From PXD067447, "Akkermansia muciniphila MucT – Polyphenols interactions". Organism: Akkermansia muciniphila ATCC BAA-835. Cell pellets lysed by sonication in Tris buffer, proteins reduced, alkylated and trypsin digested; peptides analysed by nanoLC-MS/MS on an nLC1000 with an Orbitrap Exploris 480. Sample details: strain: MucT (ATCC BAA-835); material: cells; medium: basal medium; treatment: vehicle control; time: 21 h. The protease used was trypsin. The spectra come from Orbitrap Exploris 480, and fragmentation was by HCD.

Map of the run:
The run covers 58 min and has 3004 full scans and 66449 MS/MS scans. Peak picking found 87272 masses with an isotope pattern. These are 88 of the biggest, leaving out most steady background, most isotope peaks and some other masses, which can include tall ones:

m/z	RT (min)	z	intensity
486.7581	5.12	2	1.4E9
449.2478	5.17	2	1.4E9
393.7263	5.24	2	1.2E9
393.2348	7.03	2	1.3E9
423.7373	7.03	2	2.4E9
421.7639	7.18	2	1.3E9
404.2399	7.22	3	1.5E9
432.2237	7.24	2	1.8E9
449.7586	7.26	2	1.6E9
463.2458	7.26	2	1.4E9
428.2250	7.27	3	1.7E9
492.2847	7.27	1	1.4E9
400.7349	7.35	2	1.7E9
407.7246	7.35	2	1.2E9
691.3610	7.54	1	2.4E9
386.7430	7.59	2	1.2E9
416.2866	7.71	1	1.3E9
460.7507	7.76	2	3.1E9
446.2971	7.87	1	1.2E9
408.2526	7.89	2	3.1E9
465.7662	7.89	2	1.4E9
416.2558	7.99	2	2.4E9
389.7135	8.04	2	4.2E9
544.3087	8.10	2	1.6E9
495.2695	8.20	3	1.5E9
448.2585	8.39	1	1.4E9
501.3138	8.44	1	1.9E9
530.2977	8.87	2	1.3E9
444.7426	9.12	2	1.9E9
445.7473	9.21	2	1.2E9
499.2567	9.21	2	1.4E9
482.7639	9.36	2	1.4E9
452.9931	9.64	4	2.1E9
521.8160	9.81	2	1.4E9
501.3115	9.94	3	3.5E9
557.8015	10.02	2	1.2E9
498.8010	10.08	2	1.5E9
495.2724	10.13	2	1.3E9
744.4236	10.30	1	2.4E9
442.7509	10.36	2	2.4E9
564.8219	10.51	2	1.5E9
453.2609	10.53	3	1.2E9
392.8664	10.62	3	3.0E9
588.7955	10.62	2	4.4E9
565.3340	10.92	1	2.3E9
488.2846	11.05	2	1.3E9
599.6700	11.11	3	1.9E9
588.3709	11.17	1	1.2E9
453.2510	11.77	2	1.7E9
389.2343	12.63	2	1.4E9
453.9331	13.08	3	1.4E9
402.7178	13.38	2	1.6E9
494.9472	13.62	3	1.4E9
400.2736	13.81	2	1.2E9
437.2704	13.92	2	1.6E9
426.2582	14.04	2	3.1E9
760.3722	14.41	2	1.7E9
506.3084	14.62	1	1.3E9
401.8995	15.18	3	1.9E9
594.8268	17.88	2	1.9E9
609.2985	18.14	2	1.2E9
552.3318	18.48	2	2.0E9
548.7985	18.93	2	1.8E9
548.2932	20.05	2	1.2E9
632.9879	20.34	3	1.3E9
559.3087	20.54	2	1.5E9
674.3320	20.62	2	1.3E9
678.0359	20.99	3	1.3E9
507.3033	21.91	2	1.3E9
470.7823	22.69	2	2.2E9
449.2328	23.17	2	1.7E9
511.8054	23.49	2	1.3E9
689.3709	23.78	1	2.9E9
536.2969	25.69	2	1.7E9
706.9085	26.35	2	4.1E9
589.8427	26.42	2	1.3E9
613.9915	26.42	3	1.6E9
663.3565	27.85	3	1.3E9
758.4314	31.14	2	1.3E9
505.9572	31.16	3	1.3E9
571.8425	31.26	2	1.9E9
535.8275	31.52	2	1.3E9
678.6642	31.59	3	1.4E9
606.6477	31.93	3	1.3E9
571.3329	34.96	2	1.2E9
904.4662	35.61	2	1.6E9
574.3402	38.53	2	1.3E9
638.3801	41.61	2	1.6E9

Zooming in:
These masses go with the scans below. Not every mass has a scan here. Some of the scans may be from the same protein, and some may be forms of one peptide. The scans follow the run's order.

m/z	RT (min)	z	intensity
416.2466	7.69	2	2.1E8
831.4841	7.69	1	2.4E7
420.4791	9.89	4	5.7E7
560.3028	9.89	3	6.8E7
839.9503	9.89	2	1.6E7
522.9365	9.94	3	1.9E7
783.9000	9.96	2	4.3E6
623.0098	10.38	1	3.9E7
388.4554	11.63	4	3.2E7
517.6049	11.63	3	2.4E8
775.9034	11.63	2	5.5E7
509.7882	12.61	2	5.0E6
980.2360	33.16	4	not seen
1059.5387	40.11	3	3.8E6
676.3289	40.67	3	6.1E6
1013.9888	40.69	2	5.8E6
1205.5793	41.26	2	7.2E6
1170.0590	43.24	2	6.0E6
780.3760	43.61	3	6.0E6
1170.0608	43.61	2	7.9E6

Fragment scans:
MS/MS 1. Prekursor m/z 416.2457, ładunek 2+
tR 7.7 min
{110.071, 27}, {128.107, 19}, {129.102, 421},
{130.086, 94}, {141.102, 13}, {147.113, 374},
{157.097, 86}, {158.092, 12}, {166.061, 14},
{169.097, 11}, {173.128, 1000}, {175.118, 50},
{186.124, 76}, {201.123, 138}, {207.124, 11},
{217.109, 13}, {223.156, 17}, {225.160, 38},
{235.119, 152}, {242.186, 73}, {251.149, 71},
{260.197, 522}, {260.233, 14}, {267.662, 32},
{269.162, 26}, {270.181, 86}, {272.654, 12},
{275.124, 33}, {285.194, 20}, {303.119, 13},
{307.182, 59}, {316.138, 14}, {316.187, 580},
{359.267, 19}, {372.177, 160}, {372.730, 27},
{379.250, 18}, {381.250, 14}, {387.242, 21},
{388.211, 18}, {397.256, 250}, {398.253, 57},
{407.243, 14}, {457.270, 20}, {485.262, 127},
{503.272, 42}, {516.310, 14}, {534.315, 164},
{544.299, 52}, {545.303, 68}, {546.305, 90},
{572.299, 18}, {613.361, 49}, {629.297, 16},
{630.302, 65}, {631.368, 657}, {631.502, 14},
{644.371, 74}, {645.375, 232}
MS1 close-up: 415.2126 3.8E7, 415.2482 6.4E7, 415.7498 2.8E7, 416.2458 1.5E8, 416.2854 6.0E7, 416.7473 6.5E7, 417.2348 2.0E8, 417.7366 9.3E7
Top hit: SLPHHLK
Est. probability: 99%
Fragment annotation: 147.113 is y1, 260.197 is y2, 397.256 is y3, 534.315 is y4, 267.662 is y4^2, 631.368 is y5, 316.187 is y5^2, 372.730 is y6^2, 201.123 is b2, 572.299 is b5, 129.102 is y1-18, 130.086 is y1-17, 242.186 is y2-18, 173.128 is a2, 270.181 is a3, 544.299 is a5, 407.243 is precursor-18^2, 207.124 is internal PH-28, 223.156 is internal HL-28, 235.119 is internal PH, 251.149 is internal HL, 275.124 is internal HH, 372.177 is internal PHH, 388.211 is internal HHL, 485.262 is internal LPHH, 110.071 is H immonium

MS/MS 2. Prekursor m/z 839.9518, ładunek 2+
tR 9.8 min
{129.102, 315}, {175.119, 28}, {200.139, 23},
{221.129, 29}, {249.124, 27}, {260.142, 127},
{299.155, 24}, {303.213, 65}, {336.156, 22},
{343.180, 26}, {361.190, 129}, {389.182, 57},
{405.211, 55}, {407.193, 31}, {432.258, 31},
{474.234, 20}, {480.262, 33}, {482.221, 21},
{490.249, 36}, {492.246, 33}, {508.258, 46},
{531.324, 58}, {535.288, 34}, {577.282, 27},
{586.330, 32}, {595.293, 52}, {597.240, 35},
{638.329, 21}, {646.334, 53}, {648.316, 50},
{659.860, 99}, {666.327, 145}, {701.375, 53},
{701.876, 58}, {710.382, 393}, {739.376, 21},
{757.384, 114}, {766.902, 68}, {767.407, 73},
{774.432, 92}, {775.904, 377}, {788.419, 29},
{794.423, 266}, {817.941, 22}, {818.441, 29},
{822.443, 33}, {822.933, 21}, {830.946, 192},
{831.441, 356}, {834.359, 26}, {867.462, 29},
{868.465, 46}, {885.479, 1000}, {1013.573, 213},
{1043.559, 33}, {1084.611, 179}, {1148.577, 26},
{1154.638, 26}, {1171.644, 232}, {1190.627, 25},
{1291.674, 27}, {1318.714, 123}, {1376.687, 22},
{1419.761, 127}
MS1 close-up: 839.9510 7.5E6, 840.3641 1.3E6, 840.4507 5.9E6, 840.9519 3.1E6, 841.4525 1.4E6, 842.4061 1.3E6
Top hit: MKTFSAKPQEVERK
Est. probability: 99%
Fragment annotation: 303.213 is y2, 432.258 is y3, 531.324 is y4, 788.419 is y6, 885.479 is y7, 1013.573 is y8, 1084.611 is y9, 1171.644 is y10, 586.330 is y10^2, 1318.714 is y11, 659.860 is y11^2, 1419.761 is y12, 710.382 is y12^2, 774.432 is y13^2, 260.142 is b2, 361.190 is b3, 508.258 is b4, 595.293 is b5, 666.327 is b6, 794.423 is b7, 1148.577 is b10, 1376.687 is b12, 766.902 is b13^2, 129.102 is y1-18, 867.462 is y7-18, 701.375 is y12-18^2, 701.876 is y12-17^2, 343.180 is b3-18, 490.249 is b4-18, 577.282 is b5-18, 648.316 is b6-18, 480.262 is a4, 638.329 is a6, 830.946 is precursor-18^2, 831.441 is precursor-17^2, 200.139 is internal AK, 221.129 is internal TF-28, 249.124 is internal TF, 336.156 is internal TFS, 407.193 is internal TFSA, 739.376 is internal PQEVER, 767.407 is b13^2 M+1

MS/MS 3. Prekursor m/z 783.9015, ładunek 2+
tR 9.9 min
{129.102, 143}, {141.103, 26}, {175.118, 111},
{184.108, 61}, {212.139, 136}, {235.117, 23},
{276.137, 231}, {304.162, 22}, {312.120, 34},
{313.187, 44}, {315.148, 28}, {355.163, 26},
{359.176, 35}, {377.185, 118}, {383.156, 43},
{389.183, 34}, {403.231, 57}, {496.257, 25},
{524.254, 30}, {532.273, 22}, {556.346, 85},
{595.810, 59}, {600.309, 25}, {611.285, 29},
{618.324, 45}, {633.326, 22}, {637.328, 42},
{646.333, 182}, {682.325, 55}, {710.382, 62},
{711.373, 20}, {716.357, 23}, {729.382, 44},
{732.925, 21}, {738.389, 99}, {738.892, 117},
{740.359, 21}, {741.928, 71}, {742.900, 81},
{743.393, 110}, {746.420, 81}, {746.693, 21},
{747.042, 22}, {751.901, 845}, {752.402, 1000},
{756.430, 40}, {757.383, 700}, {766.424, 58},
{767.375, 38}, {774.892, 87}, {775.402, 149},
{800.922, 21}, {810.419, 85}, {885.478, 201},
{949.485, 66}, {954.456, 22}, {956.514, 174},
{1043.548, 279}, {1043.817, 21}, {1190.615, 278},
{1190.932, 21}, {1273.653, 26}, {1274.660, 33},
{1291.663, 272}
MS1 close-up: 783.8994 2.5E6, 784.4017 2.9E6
Top hit: M(ox)KTFSAKPQEVER
Est. probability: 99%
Fragment annotation: 175.118 is y1, 304.162 is y2, 403.231 is y3, 532.273 is y4, 757.383 is y6, 885.478 is y7, 956.514 is y8, 1043.548 is y9, 1190.615 is y10, 595.810 is y10^2, 1291.663 is y11, 646.333 is y11^2, 710.382 is y12^2, 276.137 is b2, 377.185 is b3, 524.254 is b4, 611.285 is b5, 682.325 is b6, 810.419 is b7, 740.359 is y6-17, 1273.653 is y11-18, 637.328 is y11-18^2, 212.139 is b2-64, 313.187 is b3-64, 359.176 is b3-18, 618.324 is b6-64, 746.420 is b7-64, 496.257 is a4, 751.901 is precursor-64^2, 774.892 is precursor-18^2, 355.163 is internal PQE, 752.402 is precursor-64^2 M+1, 1274.660 is y11-18 M+1

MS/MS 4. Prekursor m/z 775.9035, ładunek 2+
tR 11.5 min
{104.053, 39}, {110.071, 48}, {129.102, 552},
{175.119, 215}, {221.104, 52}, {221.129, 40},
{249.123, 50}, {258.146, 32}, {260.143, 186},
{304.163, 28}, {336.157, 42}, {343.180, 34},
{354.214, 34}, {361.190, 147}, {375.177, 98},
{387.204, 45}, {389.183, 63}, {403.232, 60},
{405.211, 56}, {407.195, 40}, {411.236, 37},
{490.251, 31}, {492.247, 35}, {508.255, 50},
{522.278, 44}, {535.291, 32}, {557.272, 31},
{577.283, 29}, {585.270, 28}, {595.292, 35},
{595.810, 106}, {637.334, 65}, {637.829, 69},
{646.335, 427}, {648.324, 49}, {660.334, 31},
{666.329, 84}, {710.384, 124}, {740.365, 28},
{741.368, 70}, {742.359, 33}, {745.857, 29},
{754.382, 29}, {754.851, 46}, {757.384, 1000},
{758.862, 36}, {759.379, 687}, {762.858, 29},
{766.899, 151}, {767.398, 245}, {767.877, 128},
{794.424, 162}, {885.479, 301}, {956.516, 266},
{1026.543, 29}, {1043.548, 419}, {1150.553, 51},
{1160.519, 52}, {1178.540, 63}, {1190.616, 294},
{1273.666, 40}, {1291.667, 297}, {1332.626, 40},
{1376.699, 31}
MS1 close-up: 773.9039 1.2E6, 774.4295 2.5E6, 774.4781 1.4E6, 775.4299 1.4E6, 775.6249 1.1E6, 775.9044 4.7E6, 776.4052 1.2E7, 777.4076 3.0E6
Against scan 3, the neutral mass is about 16.00 Da lighter. The peaks in common include that scan's y7, y8, y9, y10, y10^2, y11, y11^2 and y12^2. Shifted by that mass: that scan's b2 to 260.143, b3 to 361.190, b4 to 508.255, b5 to 595.292, b6 to 666.329.
Top hit: MKTFSAKPQEVER
Est. probability: 99%
Fragment annotation: 175.119 is y1, 304.163 is y2, 403.232 is y3, 660.334 is y5, 757.384 is y6, 885.479 is y7, 956.516 is y8, 1043.548 is y9, 522.278 is y9^2, 1190.616 is y10, 595.810 is y10^2, 1291.667 is y11, 646.335 is y11^2, 710.384 is y12^2, 260.143 is b2, 361.190 is b3, 508.255 is b4, 595.292 is b5, 666.329 is b6, 794.424 is b7, 1376.699 is b12, 740.365 is y6-17, 637.334 is y11-18^2, 637.829 is y11-17^2, 343.180 is b3-18, 490.251 is b4-18, 577.283 is b5-18, 648.324 is b6-18, 766.899 is precursor-18^2, 221.129 is internal TF-28, 249.123 is internal TF, 336.157 is internal TFS, 354.214 is internal KPQ, 407.195 is internal TFSA, 104.053 is M immonium, 767.398 is precursor-18^2 M+1

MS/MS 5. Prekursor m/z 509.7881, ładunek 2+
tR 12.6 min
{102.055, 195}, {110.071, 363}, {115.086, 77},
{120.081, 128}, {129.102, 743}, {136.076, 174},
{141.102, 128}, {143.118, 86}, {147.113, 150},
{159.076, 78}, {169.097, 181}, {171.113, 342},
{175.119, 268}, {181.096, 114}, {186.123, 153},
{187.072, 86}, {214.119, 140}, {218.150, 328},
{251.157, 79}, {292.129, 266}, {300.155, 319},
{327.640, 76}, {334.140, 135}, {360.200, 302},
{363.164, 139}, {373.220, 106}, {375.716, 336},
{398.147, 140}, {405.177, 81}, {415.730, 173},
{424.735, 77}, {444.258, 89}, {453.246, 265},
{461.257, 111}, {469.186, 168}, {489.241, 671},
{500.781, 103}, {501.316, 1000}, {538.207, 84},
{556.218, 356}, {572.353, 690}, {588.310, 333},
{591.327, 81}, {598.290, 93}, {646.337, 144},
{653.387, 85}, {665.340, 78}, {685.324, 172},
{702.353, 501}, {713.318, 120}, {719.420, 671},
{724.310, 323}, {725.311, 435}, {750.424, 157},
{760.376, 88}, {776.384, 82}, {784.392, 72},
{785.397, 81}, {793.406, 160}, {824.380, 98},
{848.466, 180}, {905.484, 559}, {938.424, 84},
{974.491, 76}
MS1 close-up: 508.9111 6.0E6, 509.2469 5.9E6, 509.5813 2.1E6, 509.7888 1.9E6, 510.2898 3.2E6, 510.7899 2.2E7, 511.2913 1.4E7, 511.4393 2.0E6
Top hit: unassigned
Part of the spectrum fits: MEHASPAVNVENAR (3+, m/z 508.91): 175.119 is y1, 360.200 is y3, 398.147 is b3, 469.186 is b4, 489.241 is y4, 556.218 is b5, 588.310 is y5, 702.353 is y6, 724.310 is b7

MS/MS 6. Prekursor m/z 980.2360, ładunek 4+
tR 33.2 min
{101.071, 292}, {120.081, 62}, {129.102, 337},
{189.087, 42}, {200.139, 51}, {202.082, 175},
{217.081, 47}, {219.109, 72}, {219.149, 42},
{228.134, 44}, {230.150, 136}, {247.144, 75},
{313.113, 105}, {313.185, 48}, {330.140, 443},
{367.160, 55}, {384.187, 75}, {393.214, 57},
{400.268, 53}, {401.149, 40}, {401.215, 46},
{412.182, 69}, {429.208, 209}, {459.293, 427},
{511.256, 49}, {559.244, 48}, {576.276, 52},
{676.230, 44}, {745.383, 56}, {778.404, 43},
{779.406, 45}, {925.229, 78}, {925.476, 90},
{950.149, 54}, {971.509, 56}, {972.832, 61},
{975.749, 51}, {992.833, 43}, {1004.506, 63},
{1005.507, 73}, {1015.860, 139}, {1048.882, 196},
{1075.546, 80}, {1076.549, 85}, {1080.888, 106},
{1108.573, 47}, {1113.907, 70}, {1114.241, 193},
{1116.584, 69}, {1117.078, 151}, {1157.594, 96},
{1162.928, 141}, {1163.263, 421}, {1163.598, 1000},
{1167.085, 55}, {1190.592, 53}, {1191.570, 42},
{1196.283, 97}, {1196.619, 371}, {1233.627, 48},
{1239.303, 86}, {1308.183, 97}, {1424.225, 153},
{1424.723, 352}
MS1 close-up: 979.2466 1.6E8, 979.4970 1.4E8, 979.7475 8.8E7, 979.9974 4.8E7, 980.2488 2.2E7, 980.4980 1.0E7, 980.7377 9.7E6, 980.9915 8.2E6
Top hit: no peptide assigned
Part of the spectrum fits: SNQVFVYTKPGMDITPTVMKELNKDAPEGFDPSKK (4+, m/z 978.74): 202.082 is b2, 330.140 is b3, 429.208 is b4, 459.293 is y4, 576.276 is b5, 778.404 is y7, 1004.506 is y9, 1075.546 is y10

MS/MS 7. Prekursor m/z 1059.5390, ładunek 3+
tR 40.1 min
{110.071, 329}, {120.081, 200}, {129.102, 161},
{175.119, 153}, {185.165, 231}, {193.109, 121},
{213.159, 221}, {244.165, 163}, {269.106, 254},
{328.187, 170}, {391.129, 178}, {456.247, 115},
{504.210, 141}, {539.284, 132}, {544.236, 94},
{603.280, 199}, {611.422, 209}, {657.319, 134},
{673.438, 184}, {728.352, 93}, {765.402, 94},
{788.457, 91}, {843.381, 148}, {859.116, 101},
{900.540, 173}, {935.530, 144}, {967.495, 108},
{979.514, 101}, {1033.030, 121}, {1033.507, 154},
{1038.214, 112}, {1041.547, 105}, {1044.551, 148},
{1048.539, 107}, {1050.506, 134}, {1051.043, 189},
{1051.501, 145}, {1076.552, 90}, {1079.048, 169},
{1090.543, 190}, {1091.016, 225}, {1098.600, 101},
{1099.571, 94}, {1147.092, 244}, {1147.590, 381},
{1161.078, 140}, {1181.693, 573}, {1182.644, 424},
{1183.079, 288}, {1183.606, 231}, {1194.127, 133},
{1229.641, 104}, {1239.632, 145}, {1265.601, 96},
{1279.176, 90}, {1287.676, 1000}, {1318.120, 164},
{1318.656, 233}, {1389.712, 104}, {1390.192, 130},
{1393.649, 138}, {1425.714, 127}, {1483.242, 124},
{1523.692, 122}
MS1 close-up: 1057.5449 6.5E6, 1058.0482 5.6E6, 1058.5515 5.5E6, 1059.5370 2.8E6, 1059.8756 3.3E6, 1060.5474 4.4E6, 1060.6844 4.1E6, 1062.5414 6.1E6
Top hit: LVDAGM(ox)PLALDMGSDVEHQPAISSDLPIIR
Est. probability: 90%
Fragment annotation: 175.119 is y1, 611.422 is y5, 1181.693 is y11, 967.495 is y18^2, 1033.030 is y19^2, 1090.543 is y20^2, 1147.092 is y21^2, 1287.676 is y24^2, 1389.712 is y26^2, 213.159 is b2, 328.187 is b3, 456.247 is b5, 603.280 is b6, 1279.176 is y24-17^2, 539.284 is b6-64, 979.514 is b10-18, 185.165 is a2, 1038.214 is precursor-64^3, 391.129 is internal DAGM(ox), 110.071 is H immonium, 1147.590 is y21^2 M+1

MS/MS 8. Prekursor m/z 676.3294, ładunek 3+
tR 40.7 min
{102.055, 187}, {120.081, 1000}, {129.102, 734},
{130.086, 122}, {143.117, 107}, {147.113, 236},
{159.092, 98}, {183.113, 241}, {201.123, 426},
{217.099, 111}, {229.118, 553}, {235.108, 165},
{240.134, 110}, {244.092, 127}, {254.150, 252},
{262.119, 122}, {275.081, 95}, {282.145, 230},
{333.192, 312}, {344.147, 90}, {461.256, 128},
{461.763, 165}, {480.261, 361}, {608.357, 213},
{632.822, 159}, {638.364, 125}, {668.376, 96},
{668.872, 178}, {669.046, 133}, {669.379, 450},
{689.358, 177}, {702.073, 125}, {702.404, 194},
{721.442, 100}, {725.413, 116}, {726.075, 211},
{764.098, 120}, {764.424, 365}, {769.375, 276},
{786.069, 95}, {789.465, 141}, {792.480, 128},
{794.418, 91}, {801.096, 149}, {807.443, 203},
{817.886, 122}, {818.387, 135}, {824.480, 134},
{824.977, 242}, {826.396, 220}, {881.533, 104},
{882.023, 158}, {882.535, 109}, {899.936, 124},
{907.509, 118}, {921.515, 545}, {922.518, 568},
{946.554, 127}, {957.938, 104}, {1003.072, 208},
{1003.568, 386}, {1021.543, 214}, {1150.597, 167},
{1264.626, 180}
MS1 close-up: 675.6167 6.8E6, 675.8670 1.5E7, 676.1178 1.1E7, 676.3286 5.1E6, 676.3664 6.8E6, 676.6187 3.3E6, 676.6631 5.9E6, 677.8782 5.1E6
Top hit: LDFNGCLNENDALKFWK
Est. probability: 99%
Fragment annotation: 147.113 is y1, 333.192 is y2, 480.261 is y3, 608.357 is y4, 721.442 is y5, 792.480 is y6, 907.509 is y7, 1021.543 is y8, 1150.597 is y9, 1264.626 is y10, 632.822 is y10^2, 689.358 is y11^2, 769.375 is y13^2, 826.396 is y14^2, 899.936 is y15^2, 229.118 is b2, 129.102 is y1-18, 130.086 is y1-17, 817.886 is y14-17^2, 201.123 is a2, 275.081 is internal NGC, 102.055 is E immonium, 120.081 is F immonium, 159.092 is W immonium, 818.387 is y14-17^2 M+1

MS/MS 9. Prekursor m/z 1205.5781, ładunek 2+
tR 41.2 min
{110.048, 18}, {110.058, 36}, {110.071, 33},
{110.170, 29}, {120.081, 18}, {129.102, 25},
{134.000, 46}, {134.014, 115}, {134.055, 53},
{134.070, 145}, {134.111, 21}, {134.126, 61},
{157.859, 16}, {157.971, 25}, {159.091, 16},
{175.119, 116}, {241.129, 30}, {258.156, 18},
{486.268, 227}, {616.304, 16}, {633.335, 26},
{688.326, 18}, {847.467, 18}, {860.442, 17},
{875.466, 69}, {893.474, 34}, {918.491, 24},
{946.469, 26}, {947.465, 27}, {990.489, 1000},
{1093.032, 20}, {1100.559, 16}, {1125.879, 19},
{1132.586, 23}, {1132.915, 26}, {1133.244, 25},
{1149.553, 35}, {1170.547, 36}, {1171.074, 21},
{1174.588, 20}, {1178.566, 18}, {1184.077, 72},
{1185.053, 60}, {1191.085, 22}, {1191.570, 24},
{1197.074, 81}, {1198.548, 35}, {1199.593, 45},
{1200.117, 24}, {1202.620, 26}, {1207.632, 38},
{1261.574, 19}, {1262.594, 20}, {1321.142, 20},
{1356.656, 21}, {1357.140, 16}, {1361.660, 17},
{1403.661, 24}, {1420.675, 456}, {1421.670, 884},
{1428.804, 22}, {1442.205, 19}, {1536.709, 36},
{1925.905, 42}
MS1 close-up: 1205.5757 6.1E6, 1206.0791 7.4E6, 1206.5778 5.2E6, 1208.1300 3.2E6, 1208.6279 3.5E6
Top hit: TRIDFIEDPC(pam)PFSIQSWER
Est. probability: 40%
Runners-up: something else, 60%
Fragment annotation: 175.119 is y1, 1420.675 is y11, 258.156 is b2, 486.268 is b4, 633.335 is b5, 875.466 is b7, 990.489 is b8, 1261.574 is b10, 241.129 is b2-17, 616.304 is b5-17, 847.467 is a7, 1197.074 is precursor-17^2, 120.081 is F immonium, 159.091 is W immonium

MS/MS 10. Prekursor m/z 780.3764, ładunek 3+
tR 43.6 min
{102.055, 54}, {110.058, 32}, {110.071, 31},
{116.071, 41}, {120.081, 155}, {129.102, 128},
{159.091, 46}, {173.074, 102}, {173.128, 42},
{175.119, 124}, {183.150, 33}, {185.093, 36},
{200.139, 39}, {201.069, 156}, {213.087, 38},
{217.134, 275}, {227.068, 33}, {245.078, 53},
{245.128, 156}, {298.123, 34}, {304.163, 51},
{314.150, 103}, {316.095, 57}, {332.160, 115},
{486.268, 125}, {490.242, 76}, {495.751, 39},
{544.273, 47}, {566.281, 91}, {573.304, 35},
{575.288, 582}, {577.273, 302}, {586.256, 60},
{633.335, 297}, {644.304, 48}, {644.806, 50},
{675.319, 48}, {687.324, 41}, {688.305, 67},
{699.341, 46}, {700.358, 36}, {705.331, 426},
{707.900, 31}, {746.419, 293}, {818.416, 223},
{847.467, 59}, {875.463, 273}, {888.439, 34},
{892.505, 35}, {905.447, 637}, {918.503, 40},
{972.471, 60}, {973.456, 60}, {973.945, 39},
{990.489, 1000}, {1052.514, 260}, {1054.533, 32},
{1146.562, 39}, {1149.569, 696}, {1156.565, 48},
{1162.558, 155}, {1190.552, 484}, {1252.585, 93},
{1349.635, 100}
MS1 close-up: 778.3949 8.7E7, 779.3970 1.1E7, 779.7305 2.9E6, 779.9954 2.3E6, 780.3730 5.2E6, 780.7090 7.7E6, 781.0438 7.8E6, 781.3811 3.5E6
Top hit: TRIDFIEDPCPFSIQSWER
Est. probability: 99%
Fragment annotation: 175.119 is y1, 304.163 is y2, 490.242 is y3, 577.273 is y4, 705.331 is y5, 818.416 is y6, 905.447 is y7, 1052.514 is y8, 1149.569 is y9, 575.288 is y9^2, 1252.585 is y10, 1349.635 is y11, 675.319 is y11^2, 486.268 is b4, 633.335 is b5, 746.419 is b6, 875.463 is b7, 990.489 is b8, 495.751 is b8^2, 544.273 is b9^2, 1190.552 is b10, 644.304 is b11^2, 687.324 is y5-18, 688.305 is y5-17, 566.281 is y9-18^2, 972.471 is b8-18, 973.456 is b8-17, 847.467 is a7, 1162.558 is a10, 173.074 is internal PC-28, 185.093 is internal DP-28, 201.069 is internal PC, 213.087 is internal DP, 217.134 is internal PF-28, 227.068 is internal ED-18, 245.078 is internal ED, 245.128 is internal PF, 298.123 is internal PCP, 314.150 is internal PFS-18, 316.095 is internal DPC, 332.160 is internal PFS, 573.304 is internal PFSIQ, 102.055 is E immonium, 120.081 is F immonium, 159.091 is W immonium, 644.806 is b11^2 M+1

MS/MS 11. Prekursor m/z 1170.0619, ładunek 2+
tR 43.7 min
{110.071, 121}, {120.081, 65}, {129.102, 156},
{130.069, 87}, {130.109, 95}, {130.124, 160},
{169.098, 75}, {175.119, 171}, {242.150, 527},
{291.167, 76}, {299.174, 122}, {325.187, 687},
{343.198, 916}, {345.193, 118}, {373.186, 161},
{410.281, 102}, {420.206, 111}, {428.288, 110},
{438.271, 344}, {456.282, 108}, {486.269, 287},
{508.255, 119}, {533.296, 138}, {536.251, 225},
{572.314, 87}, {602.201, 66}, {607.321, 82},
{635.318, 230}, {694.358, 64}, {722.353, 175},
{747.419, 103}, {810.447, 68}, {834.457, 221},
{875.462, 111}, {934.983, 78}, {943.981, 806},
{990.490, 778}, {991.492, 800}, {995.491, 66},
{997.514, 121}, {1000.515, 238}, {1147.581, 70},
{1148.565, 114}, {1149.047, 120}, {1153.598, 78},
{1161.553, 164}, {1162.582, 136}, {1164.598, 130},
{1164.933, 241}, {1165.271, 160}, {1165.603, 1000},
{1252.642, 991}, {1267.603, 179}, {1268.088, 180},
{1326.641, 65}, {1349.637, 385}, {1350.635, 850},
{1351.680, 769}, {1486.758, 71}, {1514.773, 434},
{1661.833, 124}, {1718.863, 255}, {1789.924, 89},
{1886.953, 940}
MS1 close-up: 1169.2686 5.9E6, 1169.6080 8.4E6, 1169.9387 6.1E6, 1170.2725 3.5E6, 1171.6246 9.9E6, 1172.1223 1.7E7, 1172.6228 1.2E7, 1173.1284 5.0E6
The same neutral mass as scan 10, at another charge and at about the same time. The peaks in common include that scan's b4, b7, b8, y1 and y11.
Top hit: TRIDFIEDPCPFSIQSWER
Est. probability: 60%
Runners-up: something else, 40%
Fragment annotation: 175.119 is y1, 1349.637 is y11, 486.269 is b4, 875.462 is b7, 990.490 is b8, 1161.553 is precursor-17^2, 120.081 is F immonium, 991.492 is b8 M+1

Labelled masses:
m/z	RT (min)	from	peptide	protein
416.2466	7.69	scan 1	SLPHHLK	Enolase C-terminal domain-containing protein (B2UN23)
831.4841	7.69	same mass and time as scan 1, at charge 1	SLPHHLK	Enolase C-terminal domain-containing protein (B2UN23)
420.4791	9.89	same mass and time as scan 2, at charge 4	MKTFSAKPQEVERK	rplM
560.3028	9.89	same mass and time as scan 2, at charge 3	MKTFSAKPQEVERK	rplM
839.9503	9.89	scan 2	MKTFSAKPQEVERK	rplM
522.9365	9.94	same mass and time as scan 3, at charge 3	M(ox)KTFSAKPQEVER	rplM
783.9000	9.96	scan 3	M(ox)KTFSAKPQEVER	rplM
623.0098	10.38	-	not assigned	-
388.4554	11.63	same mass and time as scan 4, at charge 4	MKTFSAKPQEVER	rplM
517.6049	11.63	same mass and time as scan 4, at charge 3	MKTFSAKPQEVER	rplM
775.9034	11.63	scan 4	MKTFSAKPQEVER	rplM
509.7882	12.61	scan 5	not assigned	-
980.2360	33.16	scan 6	not assigned	-
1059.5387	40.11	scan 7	LVDAGM(ox)PLALDMGSDVEHQPAISSDLPIIR	Enolase C-terminal domain-containing protein (B2UN23)
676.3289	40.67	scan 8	LDFNGCLNENDALKFWK	Enolase C-terminal domain-containing protein (B2UN23)
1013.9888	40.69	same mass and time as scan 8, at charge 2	LDFNGCLNENDALKFWK	Enolase C-terminal domain-containing protein (B2UN23)
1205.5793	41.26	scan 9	TRIDFIEDPC(pam)PFSIQSWER (only a guess)	Enolase C-terminal domain-containing protein (B2UN23), if the peptide is right
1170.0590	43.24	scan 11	TRIDFIEDPCPFSIQSWER (uncertain)	Enolase C-terminal domain-containing protein (B2UN23), if the peptide is right
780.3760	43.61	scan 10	TRIDFIEDPCPFSIQSWER	Enolase C-terminal domain-containing protein (B2UN23)
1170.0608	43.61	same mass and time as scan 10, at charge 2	TRIDFIEDPCPFSIQSWER	Enolase C-terminal domain-containing protein (B2UN23)

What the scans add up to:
- Scans 1, 7, 8 and 10: 4 peptides of Enolase C-terminal domain-containing protein (Amuc_1816, B2UN23). These scans cover residues 147-219 of its 316 residues. Scans 9 and 11 may belong here too.
- Scans 2, 3 and 4: 2 peptides of Large ribosomal subunit protein uL13 (rplM, B2URH4). These scans cover residues 1-14 of its 142 residues.